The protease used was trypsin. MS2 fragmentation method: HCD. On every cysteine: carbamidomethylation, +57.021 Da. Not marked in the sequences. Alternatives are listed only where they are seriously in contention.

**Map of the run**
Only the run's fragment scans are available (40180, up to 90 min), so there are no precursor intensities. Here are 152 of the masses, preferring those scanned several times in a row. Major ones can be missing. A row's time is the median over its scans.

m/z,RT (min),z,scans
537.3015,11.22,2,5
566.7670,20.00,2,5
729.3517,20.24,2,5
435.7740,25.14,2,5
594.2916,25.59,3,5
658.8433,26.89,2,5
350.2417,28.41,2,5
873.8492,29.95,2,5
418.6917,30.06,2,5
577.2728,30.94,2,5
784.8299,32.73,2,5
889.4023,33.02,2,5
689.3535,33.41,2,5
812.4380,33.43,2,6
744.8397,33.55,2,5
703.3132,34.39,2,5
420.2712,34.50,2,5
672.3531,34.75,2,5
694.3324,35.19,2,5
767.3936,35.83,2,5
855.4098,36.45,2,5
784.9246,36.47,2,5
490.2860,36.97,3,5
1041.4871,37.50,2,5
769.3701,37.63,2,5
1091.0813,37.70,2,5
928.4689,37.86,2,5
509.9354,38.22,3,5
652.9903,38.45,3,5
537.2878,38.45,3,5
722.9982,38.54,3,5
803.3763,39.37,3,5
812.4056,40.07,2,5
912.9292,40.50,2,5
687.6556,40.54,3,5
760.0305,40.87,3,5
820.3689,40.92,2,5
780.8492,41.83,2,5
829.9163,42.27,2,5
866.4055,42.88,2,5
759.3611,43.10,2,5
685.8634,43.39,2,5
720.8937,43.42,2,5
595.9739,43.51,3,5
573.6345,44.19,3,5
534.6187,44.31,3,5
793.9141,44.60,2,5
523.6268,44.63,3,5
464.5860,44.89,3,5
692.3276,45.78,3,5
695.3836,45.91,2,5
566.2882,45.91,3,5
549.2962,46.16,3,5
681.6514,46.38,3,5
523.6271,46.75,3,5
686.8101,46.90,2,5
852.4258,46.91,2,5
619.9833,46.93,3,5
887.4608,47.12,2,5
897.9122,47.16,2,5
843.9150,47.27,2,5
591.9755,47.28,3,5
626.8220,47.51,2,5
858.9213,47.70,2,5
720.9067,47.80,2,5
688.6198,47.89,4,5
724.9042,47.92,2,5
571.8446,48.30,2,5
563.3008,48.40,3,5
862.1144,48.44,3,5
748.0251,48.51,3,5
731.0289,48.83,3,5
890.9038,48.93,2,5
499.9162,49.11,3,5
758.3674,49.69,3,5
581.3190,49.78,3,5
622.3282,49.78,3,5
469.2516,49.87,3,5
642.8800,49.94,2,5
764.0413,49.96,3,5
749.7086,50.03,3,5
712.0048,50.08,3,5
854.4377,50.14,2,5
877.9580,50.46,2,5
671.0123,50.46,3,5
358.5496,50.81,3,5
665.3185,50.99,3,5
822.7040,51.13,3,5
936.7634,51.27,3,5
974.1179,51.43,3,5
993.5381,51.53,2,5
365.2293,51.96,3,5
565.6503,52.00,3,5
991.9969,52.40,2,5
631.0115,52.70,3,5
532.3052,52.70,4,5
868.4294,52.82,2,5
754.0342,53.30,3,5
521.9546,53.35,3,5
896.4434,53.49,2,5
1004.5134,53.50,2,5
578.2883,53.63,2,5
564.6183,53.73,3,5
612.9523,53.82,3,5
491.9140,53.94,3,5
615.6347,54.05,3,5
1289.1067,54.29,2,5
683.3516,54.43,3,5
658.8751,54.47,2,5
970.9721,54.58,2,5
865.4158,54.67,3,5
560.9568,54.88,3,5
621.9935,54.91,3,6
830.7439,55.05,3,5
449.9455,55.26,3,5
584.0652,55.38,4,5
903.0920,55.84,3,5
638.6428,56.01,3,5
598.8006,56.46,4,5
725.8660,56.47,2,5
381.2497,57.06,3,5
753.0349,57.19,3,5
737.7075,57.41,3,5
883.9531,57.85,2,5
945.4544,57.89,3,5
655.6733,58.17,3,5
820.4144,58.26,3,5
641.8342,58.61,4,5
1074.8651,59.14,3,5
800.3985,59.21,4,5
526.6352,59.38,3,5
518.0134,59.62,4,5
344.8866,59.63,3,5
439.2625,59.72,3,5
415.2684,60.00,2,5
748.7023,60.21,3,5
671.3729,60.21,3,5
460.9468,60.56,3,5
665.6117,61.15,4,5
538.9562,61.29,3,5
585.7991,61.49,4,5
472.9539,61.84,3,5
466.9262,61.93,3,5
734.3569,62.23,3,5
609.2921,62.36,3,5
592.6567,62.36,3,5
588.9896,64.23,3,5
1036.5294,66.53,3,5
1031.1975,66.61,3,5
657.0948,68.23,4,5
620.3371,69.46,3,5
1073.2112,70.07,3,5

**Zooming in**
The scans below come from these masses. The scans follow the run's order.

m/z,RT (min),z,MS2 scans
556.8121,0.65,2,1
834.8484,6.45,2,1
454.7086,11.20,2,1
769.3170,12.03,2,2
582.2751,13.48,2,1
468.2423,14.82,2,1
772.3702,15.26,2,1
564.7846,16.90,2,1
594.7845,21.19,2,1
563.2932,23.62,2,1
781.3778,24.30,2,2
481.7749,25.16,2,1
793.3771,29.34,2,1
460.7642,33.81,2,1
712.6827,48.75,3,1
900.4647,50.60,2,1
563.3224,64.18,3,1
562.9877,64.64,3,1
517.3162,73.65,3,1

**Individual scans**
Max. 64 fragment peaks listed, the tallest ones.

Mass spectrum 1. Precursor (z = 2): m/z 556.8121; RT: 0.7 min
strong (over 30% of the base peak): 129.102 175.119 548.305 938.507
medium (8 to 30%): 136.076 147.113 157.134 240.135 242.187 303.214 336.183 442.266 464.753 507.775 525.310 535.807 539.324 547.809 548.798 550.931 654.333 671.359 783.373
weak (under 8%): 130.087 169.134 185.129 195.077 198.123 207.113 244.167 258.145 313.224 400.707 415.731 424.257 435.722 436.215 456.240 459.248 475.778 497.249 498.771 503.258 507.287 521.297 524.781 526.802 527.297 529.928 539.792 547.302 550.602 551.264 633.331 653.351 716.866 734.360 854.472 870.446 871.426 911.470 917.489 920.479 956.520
Fragment ions: y1+ +R 175.119; y5+ 671.359; y5++ 336.183; y6++ +E 400.707; y7++ +K 464.753; y8++ +L 521.297; b2+ +AL 185.129; b3+ +K 313.224; b4+ +E 442.266; b5+ +P 539.324; b8+ +QRD 938.507; y5-H2O+ 653.351; y5-NH3+ 654.333; y6-NH3+ 783.373; y7-NH3+ 911.470; y7-NH3++ 456.240; b4-H2O+ 424.257; a2+ 157.134; precursor-H2O++ 547.809; precursor-NH3++ 548.305; internal KE-H2O 240.135; internal LK 242.187; internal KE 258.145; internal PQRD 497.249
Candidates:
1. ALKEPQRDR	99%

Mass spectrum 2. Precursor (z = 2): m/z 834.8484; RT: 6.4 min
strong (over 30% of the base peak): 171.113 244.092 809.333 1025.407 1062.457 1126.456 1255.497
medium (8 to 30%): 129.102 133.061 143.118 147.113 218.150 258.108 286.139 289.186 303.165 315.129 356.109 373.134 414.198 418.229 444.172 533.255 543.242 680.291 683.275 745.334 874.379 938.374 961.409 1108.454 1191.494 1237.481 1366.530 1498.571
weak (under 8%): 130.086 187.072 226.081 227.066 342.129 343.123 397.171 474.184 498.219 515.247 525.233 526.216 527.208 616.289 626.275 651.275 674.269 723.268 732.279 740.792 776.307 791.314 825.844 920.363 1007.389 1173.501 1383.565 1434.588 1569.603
Fragment ions: y1+ +K 147.113; y2+ +A 218.150; y3+ +A 289.186; y4+ +E 418.229; y5+ +D 533.255; y6+ +M[Oxidation] 680.291; y7+ +E 809.333; y8+ +E 938.374; y9+ +S 1025.407; y10+ +T 1126.456; y11+ +E 1255.497; y12+ +Q 1383.565; y13+ +D 1498.571; b2+ +VA 171.113; b3+ +D 286.139; b4+ +Q 414.198; b5+ +E 543.242; y1-H2O+ 129.102; y1-NH3+ 130.086; y5-H2O+ 515.247; y6-CH4SO+ 616.289; y7-CH4SO+ 745.334; y8-CH4SO+ 874.379; y8-H2O+ 920.363; y9-CH4SO+ 961.409; y9-H2O+ 1007.389; y10-CH4SO+ 1062.457; y10-H2O+ 1108.454; y11-CH4SO+ 1191.494; y11-H2O+ 1237.481; y12-NH3+ 1366.530; y12-H2O++ 683.275; y13-CH4SO+ 1434.588; y13-H2O++ 740.792; y14-H2O++ 776.307; b4-NH3+ 397.171; b5-H2O+ 525.233; b5-NH3+ 526.216; b6-H2O+ 626.275; a2+ 143.118; precursor-H2O++ 825.844; internal AD 187.072; internal DQ 244.092; internal QE 258.108; internal ADQ 315.129; internal DQE 373.134; internal ADQE 444.172; internal DQET 474.184
Candidates:
1. VADQETSEEM[Oxidation]DEAAK	99%

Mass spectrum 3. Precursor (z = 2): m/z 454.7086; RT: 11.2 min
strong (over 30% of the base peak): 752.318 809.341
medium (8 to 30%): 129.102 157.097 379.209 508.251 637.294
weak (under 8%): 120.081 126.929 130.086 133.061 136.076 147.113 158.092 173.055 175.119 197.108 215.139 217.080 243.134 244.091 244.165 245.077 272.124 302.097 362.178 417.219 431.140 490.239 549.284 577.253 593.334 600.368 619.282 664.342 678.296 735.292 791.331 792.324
Fragment ions: y1+ +R 175.119; y3+ +GF 379.209; y4+ +E 508.251; y5+ +E 637.294; y6+ +D 752.318; y7+ +G 809.341; b2+ +VG 157.097; b3+ +D 272.124; y1-NH3+ 158.092; y3-NH3+ 362.178; y4-H2O+ 490.239; y5-H2O+ 619.282; y6-NH3+ 735.292; y7-H2O+ 791.331; a2+ 129.102; internal GD 173.055; internal DE-CO 217.080; internal DE 245.077; internal GDE 302.097; internal GDEE 431.140; imm. F 120.081
Candidates:
1. VGDEEGFR	99%

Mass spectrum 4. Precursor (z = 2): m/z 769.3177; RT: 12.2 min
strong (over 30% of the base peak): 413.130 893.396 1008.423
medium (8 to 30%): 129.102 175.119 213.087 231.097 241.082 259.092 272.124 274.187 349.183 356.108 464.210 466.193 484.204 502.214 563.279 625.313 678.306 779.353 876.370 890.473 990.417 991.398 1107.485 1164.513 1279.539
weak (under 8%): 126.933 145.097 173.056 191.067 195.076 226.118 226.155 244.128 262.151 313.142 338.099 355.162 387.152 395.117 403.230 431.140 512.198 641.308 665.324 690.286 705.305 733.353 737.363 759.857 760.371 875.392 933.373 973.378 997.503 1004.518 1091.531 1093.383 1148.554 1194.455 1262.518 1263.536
Fragment ions: y1+ +R 175.119; y2+ +S 262.151; y3+ +S 349.183; y4+ +D 464.210; y5+ +V 563.279; y6+ +D 678.306; y7+ +T 779.353; y8+ +N 893.396; y9+ +D 1008.423; y10+ +V 1107.485; y11+ +G 1164.513; y12+ +D 1279.539; b2+ +EE 259.092; b4+ +DG 431.140; y8-H2O+ 875.392; y8-NH3+ 876.370; y9-H2O+ 990.417; y9-NH3+ 991.398; y12-NH3+ 1262.518; b2-H2O+ 241.082; b3-H2O+ 356.108; b4-H2O+ 413.130; b5-H2O+ 512.198; a2+ 231.097; internal DG 173.056; internal DGV 272.124; internal DGVD 387.152
Candidates:
1. EEDGVDNTDVDSSR	99%

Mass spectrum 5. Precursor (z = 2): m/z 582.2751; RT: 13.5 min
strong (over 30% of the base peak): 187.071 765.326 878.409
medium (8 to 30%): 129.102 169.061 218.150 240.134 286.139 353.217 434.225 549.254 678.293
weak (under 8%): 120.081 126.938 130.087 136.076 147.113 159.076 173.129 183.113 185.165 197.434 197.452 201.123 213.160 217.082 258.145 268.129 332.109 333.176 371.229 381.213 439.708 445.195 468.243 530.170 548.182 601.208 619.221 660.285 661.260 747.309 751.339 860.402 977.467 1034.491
Fragment ions: y1+ +K 147.113; y2+ +A 218.150; y3+ +D 333.176; y4+ +T 434.225; y5+ +D 549.254; y6+ +E 678.293; y7+ +S 765.326; y8+ +I 878.409; y8++ 439.708; y10+ +GV 1034.491; b2+ +EG 187.071; b3+ +V 286.139; y1-H2O+ 129.102; y1-NH3+ 130.087; y2-NH3+ 201.123; y6-H2O+ 660.285; y6-NH3+ 661.260; y7-H2O+ 747.309; y8-H2O+ 860.402; b2-H2O+ 169.061; b3-H2O+ 268.129; b4-H2O+ 381.213; b5-H2O+ 468.243; a2+ 159.076; a3+ 258.145; internal VI-CO 185.165; internal VI 213.160; internal SE 217.082; internal SED 332.109; internal ISED 445.195
Candidates:
1. EGVISEDTDAK	99%

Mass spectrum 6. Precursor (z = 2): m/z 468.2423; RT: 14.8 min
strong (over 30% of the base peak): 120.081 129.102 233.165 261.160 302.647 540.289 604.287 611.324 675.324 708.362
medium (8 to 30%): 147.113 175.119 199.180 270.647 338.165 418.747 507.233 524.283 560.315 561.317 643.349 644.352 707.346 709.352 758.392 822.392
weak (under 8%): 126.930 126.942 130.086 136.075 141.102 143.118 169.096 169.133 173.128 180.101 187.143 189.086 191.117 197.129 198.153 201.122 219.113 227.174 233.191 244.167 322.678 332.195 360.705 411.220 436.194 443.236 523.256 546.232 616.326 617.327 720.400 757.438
Fragment ions: y1+ +R 175.119; y3+ +NM[Oxidation] 436.194; y4+ +A 507.233; y5+ +P 604.287; y5++ 302.647; y6+ +A 675.324; y6++ 338.165; y7+ +F 822.392; b2+ +IF 261.160; b3+ +A 332.195; y4-CH4SO+ 443.236; y5-CH4SO+ 540.289; y5-CH4SO++ 270.647; y6-CH4SO+ 611.324; y7-CH4SO+ 758.392; a2+ 233.165; internal AP-CO 141.102; internal AP 169.096; internal FA-CO 191.117; internal FA 219.113; imm. F 120.081
Candidates:
1. IFAPANM[Oxidation]R	90%

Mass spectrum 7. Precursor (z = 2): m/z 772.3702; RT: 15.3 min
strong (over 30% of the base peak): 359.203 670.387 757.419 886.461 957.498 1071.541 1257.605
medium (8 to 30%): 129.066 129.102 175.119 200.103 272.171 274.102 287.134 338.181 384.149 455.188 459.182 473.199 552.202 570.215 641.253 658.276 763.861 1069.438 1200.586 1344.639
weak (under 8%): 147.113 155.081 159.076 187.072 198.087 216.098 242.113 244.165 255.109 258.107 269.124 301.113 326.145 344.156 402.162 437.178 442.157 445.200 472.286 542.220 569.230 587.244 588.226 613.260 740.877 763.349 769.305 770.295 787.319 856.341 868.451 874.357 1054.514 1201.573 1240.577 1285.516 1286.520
Fragment ions: y1+ +R 175.119; y2+ +P 272.171; y3+ +S 359.203; y4+ +I 472.286; y6+ +PT 670.387; y7+ +S 757.419; y8+ +E 886.461; y9+ +A 957.498; y10+ +N 1071.541; y11+ +E 1200.586; y12+ +G 1257.605; y13+ +S 1344.639; b2+ +AG 129.066; b3+ +A 200.103; b4+ +S 287.134; b5+ +G 344.156; b6+ +E 473.199; b7+ +N 587.244; b8+ +A 658.276; b9+ +E 787.319; b10+ +S 874.357; y8-H2O+ 868.451; y10-NH3+ 1054.514; y12-NH3+ 1240.577; b4-H2O+ 269.124; b5-H2O+ 326.145; b6-H2O+ 455.188; b7-H2O+ 569.230; b7-NH3+ 570.215; b8-NH3+ 641.253; b9-H2O+ 769.305; b9-NH3+ 770.295; b10-H2O+ 856.341; a6+ 445.200; precursor-NH3++ 763.861; internal AS 159.076; internal GE 187.072; internal GAS-H2O 198.087; internal GAS 216.098; internal SGE 274.102; internal GEN 301.113; internal NAES 402.162
Candidates:
1. AGASGENAESPTISPR	99%

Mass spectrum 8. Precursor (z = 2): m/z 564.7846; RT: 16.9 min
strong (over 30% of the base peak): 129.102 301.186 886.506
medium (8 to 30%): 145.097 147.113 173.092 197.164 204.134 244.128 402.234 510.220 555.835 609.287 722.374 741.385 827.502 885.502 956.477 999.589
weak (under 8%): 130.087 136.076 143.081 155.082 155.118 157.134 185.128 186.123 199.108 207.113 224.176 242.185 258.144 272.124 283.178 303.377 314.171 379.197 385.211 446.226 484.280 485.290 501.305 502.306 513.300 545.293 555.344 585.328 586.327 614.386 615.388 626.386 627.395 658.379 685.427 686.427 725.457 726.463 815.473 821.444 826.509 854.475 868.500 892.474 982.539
Fragment ions: y1+ +K 147.113; y4+ +SM[Oxidation]E 510.220; y5+ +V 609.287; y6+ +I 722.374; y8+ +AY 956.477; b2+ +TA 173.092; b3+ +A 244.128; y1-H2O+ 129.102; y1-NH3+ 130.087; y2-H2O+ 258.144; y4-CH4SO+ 446.226; y5-CH4SO+ 545.293; y6-CH4SO+ 658.379; y7-CH4SO+ 821.444; y8-CH4SO+ 892.474; b2-H2O+ 155.082; a2+ 145.097; imm. Y 136.076
Candidates:
1. TAAYIVSM[Oxidation]EK	99%

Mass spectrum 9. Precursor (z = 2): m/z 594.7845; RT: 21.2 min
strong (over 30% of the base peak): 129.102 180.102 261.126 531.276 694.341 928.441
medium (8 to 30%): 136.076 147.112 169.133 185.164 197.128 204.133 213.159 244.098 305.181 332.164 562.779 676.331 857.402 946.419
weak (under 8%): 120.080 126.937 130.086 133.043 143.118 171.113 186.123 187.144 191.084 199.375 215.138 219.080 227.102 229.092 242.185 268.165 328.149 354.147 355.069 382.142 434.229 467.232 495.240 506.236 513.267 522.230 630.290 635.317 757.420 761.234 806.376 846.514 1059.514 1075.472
Fragment ions: y1+ +K 147.112; y2+ +G 204.133; y3+ +T 305.181; y4+ +E 434.229; y5+ +P 531.276; y6+ +Y 694.341; y7+ +Y 857.402; y8+ +A 928.441; y9+ +M[Oxidation] 1075.472; b2+ +LM[Oxidation] 261.126; b3+ +A 332.164; y1-H2O+ 129.102; y1-NH3+ 130.086; y2-H2O+ 186.123; y5-H2O+ 513.267; y6-H2O+ 676.331; b2-CH4SO+ 197.128; b3-CH4SO+ 268.165; precursor-CH4SO++ 562.779; internal M[Oxidation]A-CO 191.084; internal M[Oxidation]A 219.080; internal PE 227.102; internal PET 328.149; internal M[Oxidation]AY 382.142; imm. Y 136.076
Candidates:
1. LM[Oxidation]AYYPETGK	99%

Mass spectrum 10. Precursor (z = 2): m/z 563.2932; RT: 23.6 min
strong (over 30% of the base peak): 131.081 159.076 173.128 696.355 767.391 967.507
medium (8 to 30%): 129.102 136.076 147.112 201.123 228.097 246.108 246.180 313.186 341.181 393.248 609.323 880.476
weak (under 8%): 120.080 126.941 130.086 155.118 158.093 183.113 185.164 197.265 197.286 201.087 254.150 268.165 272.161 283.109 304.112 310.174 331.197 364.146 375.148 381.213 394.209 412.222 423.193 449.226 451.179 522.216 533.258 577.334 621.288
Fragment ions: y1+ +K 147.112; y2+ +V 246.180; y3+ +F 393.248; y5+ +SE 609.323; y6+ +S 696.355; y7+ +A 767.391; y8+ +I 880.476; y9+ +S 967.507; b2+ +SA 159.076; b3+ +S 246.108; y1-H2O+ 129.102; y1-NH3+ 130.086; b3-H2O+ 228.097; b4-H2O+ 341.181; b5-H2O+ 412.222; a2+ 131.081; internal SI-CO 173.128; internal SI-H2O 183.113; internal SI 201.123; internal ASI-H2O 254.150; internal ASI 272.161; internal SSE 304.112; internal SEF 364.146; internal ASSE 375.148; internal SSEF 451.179; imm. F 120.080
Candidates:
1. SASIASSEFVK	99%

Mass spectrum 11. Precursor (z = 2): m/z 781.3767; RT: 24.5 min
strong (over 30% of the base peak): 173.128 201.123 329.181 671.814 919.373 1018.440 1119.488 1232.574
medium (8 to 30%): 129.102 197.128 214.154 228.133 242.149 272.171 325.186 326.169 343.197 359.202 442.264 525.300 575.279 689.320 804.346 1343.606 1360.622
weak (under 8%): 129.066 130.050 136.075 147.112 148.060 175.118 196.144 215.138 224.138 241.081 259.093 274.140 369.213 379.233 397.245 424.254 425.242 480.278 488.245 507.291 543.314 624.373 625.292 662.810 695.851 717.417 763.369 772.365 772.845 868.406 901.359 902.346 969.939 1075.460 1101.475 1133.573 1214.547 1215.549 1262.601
Fragment ions: y1+ +R 175.118; y2+ +P 272.171; y3+ +S 359.202; y4+ +E 488.245; y5+ +S 575.279; y6+ +N 689.320; y7+ +D 804.346; y8+ +D 919.373; y9+ +V 1018.440; y10+ +T 1119.488; y11+ +L 1232.574; y12+ +Q 1360.622; b2+ +TV 201.123; b3+ +Q 329.181; b4+ +L 442.264; b5+ +T 543.314; y8-H2O+ 901.359; y8-NH3+ 902.346; y10-H2O+ 1101.475; y11-NH3+ 1215.549; y12-NH3+ 1343.606; y12-H2O++ 671.814; b4-H2O+ 424.254; b4-NH3+ 425.242; b5-H2O+ 525.300; b6-H2O+ 624.373; a2+ 173.128; precursor-NH3++ 772.365; internal LT-H2O 197.128; internal QL-CO 214.154; internal LT 215.138; internal VQ 228.133; internal QL 242.149; internal QLT-H2O 325.186; internal QLT 343.197
Candidates:
1. TVQLTVDDNSESPR isolated at M+1	99%

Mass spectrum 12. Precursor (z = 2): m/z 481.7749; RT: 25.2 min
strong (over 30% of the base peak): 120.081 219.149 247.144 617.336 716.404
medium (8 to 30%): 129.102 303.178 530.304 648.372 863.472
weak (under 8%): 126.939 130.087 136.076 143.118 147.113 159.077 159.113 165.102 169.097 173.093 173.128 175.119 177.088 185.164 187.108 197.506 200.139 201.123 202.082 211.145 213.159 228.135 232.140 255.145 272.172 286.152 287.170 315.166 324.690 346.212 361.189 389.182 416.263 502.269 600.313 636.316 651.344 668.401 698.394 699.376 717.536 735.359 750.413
Fragment ions: y1+ +R 175.119; y2+ +G 232.140; y3+ +A 303.178; y4+ +I 416.263; y5+ +N 530.304; y6+ +S 617.336; y7+ +V 716.404; y8+ +F 863.472; b2+ +VF 247.144; b3+ +V 346.212; y3-NH3+ 286.152; y6-NH3+ 600.313; y7-H2O+ 698.394; y7-NH3+ 699.376; a2+ 219.149; internal VS-CO 159.113; internal VS-H2O 169.097; internal VS 187.108; internal NI-CO 200.139; internal SN 202.082; internal NI 228.135; internal SNI 315.166; imm. F 120.081
Candidates:
1. VFVSNIAGR	99%

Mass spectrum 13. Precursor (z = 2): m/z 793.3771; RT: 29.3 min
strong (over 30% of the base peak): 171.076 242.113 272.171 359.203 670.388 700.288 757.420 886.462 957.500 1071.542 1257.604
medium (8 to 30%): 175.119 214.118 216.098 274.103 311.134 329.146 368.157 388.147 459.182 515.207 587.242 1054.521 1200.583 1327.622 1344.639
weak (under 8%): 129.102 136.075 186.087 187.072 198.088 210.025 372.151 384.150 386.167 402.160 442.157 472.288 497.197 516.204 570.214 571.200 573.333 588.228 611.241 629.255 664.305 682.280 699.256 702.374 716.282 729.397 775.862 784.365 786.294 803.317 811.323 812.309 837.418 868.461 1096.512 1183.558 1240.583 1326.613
Relative to scan 7, this peptide measures about 42.01 Da heavier. The peaks in common include scan 7's y6+, y7+, y8+, y9+, y10+, y11+, y12+ and y13+. Moved by the same mass: scan 7's b2+ to 171.076, b3+ to 242.113, b4+ to 329.146, b5+ to 386.167, b6+ to 515.207.
Fragment ions: y1+ +R 175.119; y2+ +P 272.171; y3+ +S 359.203; y4+ +I 472.288; y5+ +T 573.333; y6+ +P 670.388; y7+ +S 757.420; y8+ +E 886.462; y9+ +A 957.500; y10+ +N 1071.542; y11+ +E 1200.583; y12+ +G 1257.604; y13+ +S 1344.639; b2+ +[Acetyl]-AG 171.076; b3+ +A 242.113; b4+ +S 329.146; b5+ +G 386.167; b6+ +E 515.207; b7+ +N 629.255; b8+ +A 700.288; y10-NH3+ 1054.521; y11-NH3+ 1183.558; y12-NH3+ 1240.583; y13-NH3+ 1327.622; y13-NH3++ 664.305; b4-H2O+ 311.134; b5-H2O+ 368.157; b6-H2O+ 497.197; b7-H2O+ 611.241; b8-H2O+ 682.280; b9-H2O+ 811.323; b9-NH3+ 812.309; a3+ 214.118; precursor-H2O++ 784.365; internal NA 186.087; internal GE 187.072; internal GAS-H2O 198.088; internal GAS 216.098; internal SGE 274.103; internal GENA 372.151; internal SGEN 388.147; internal NAES 402.160
Candidates:
1. [Acetyl]-AGASGENAESPTISPR	99%

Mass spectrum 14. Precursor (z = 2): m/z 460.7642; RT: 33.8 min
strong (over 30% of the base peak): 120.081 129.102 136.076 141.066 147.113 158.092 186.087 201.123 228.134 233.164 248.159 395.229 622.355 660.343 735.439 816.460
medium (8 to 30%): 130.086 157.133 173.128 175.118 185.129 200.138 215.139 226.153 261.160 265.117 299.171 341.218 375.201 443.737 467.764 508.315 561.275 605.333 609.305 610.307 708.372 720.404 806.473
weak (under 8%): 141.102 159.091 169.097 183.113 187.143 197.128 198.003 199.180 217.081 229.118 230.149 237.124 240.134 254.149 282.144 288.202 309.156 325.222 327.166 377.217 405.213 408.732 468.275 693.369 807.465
Fragment ions: y1+ +K 147.113; y2+ +T 248.159; y3+ +F 395.229; y4+ +I 508.315; y5+ +N 622.355; y6+ +L 735.439; y7+ +A 806.473; b2+ +NA 186.087; b3+ +L 299.171; y1-H2O+ 129.102; y1-NH3+ 130.086; y2-H2O+ 230.149; y3-H2O+ 377.217; y5-NH3+ 605.333; b3-NH3+ 282.144; a2+ 158.092; internal AL-CO 157.133; internal AL 185.129; internal LN-CO 200.138; internal LN 228.134; internal IF-CO 233.164; internal IF 261.160; internal LNI 341.218; internal NIF 375.201; imm. F 120.081
Candidates:
1. NALNIFTK	99%

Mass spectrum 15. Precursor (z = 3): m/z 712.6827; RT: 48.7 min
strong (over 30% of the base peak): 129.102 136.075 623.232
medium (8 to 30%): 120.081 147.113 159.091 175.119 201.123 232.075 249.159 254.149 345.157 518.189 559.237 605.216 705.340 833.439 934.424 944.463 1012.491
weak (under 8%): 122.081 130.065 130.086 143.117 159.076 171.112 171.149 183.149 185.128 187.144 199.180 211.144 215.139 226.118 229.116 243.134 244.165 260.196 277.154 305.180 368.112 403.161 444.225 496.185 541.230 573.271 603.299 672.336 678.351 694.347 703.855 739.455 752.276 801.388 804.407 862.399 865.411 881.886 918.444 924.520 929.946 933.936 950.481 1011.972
Fragment ions: y1+ +K 147.113; y3+ +TG 305.180; y7+ 705.340; y8+ +V 804.407; y9+ +N 918.444; y18++ 933.936; y20++ +GV 1011.972; b2+ +LG 171.112; y1-H2O+ 129.102; y1-NH3+ 130.086; a2+ 143.117; imm. F 120.081
Candidates:
1. LGVSM[Oxidation]RPGAADFNVGDEVTGK	90%

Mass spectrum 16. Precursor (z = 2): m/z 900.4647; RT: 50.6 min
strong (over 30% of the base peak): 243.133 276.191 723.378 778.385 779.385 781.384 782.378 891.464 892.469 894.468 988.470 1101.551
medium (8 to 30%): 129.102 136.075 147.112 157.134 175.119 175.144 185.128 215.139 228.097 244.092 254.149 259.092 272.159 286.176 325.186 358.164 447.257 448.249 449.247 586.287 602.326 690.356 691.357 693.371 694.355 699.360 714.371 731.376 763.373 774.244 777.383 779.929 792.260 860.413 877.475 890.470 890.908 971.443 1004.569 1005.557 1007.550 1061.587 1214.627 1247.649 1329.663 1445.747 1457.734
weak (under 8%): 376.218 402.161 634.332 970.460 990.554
Fragment ions: y1+ +R 175.119; y5+ 602.326; y6+ +E 731.376; y7+ +E 860.413; y8+ +Q 988.470; y9+ +L 1101.551; y10+ +L 1214.627; y11+ +D 1329.663; y12+ +Q 1457.734; b2+ +AI 185.128; b3+ +S 272.159; b6+ +AQD 586.287; b7+ +L 699.360; y8-H2O+ 970.460; y8-NH3+ 971.443; b3-H2O+ 254.149; b4-H2O+ 325.186; a2+ 157.134; precursor-H2O++ 891.464; internal SAQD 402.161
Candidates:
1. AISAQDLLQEEGELQR	99%
Likely interfering peptide: LEIPTGEALTEATVTQK (2+), giving y1+ 147.112; b2+ 243.133; y3+ 376.218; y10+ 1061.587; y12+ 1247.649; y14+ 1445.747

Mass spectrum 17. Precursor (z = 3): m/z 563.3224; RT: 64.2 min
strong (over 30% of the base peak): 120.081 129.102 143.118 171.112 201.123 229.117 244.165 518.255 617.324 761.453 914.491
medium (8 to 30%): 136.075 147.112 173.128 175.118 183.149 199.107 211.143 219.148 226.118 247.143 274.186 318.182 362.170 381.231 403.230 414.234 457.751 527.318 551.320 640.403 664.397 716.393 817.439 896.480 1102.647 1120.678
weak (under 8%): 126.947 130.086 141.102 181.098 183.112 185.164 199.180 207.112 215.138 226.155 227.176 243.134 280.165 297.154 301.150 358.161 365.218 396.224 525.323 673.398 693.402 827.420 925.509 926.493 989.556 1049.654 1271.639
Fragment ions: y1+ +K 147.112; y3+ +FA 365.218; y3++ 183.112; y5+ +SV 551.320; y6+ +I 664.397; y7+ +P 761.453; y7++ 381.231; b3+ +DGK 301.150; b4+ +L 414.234; b5+ +I 527.318; b6+ +I 640.403; b9+ +N[Deamidated]GN 926.493; y1-H2O+ 129.102; y1-NH3+ 130.086; y2-NH3+ 201.123; b4-H2O+ 396.224; b4-NH3++ 199.107; internal VFA 318.182; imm. F 120.081
Candidates:
1. DGKLIIN[Deamidated]GNPISVFAK isolated at M+1	70%
2. DGKLIINGN[Deamidated]PISVFAK isolated at M+1	15%

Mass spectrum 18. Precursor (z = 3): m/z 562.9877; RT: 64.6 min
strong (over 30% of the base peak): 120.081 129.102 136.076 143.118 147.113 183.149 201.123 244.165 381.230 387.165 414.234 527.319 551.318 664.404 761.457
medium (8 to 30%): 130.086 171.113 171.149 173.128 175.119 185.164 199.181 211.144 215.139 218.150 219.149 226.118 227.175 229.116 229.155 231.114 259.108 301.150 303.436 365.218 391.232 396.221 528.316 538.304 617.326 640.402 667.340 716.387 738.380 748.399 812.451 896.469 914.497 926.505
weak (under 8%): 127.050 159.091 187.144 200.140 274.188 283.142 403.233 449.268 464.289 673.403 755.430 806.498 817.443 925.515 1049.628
Fragment ions: y1+ +K 147.113; y2+ +A 218.150; y3+ +F 365.218; y4+ +V 464.289; y5+ +S 551.318; y6+ +I 664.404; y7+ +P 761.457; y7++ 381.230; b3+ +DGK 301.150; b4+ +L 414.234; b5+ +I 527.319; b6+ +I 640.402; b7+ +N[Deamidated] 755.430; b8+ +G 812.451; y1-H2O+ 129.102; y1-NH3+ 130.086; y2-H2O+ 200.140; y2-NH3+ 201.123; b3-H2O+ 283.142; b4-H2O+ 396.221; internal PI-CO 183.149; internal LI-CO 199.181; internal PI 211.144; internal LI 227.175; internal IN[Deamidated] 229.116; imm. F 120.081
Candidates:
1. DGKLIIN[Deamidated]GNPISVFAK	99%

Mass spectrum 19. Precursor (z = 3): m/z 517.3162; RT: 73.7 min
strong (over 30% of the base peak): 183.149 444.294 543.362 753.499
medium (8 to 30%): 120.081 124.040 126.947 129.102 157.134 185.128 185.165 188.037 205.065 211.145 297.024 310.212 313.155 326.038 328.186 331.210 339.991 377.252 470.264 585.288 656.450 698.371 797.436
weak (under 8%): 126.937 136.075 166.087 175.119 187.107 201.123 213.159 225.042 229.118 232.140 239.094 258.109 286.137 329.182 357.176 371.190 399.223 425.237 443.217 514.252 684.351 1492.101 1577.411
Fragment ions: y1+ +R 175.119; y2+ +G 232.140; y3+ +V 331.210; y4+ +I 444.294; y5+ +V 543.362; y6+ +I 656.450; y7+ +P 753.499; y7++ 377.252; b2+ +LA 185.128; b4+ +AD 371.190; b5+ +V 470.264; b7+ +LD 698.371; b8+ +V 797.436; a2+ 157.134; internal PI-CO 183.149; internal VL-CO 185.165; internal LD-CO 201.123; internal PI 211.145; internal VL 213.159; internal LD 229.118; internal AAD 258.109; internal ADV 286.137; internal VPI 310.212; internal DVL 328.186; internal AADV 357.176; internal ADVL 399.223; internal LDVP 425.237
Candidates:
1. LAADVLDVPIVIVGR	99%

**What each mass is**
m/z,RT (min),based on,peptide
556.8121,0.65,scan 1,ALKEPQRDR
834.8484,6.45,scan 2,VADQETSEEM[Oxidation]DEAAK
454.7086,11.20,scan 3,VGDEEGFR
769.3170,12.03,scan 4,EEDGVDNTDVDSSR
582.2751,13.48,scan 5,EGVISEDTDAK
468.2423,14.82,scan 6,IFAPANM[Oxidation]R
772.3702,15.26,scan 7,AGASGENAESPTISPR
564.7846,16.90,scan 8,TAAYIVSM[Oxidation]EK
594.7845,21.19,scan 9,LM[Oxidation]AYYPETGK
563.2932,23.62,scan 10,SASIASSEFVK
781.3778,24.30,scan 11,TVQLTVDDNSESPR isolated at M+1
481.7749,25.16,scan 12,VFVSNIAGR
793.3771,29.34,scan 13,[Acetyl]-AGASGENAESPTISPR
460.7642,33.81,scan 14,NALNIFTK
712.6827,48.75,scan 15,LGVSM[Oxidation]RPGAADFNVGDEVTGK
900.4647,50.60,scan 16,AISAQDLLQEEGELQR
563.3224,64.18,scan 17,DGKLIIN[Deamidated]GNPISVFAK isolated at M+1 (uncertain)
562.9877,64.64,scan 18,DGKLIIN[Deamidated]GNPISVFAK
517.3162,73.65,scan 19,LAADVLDVPIVIVGR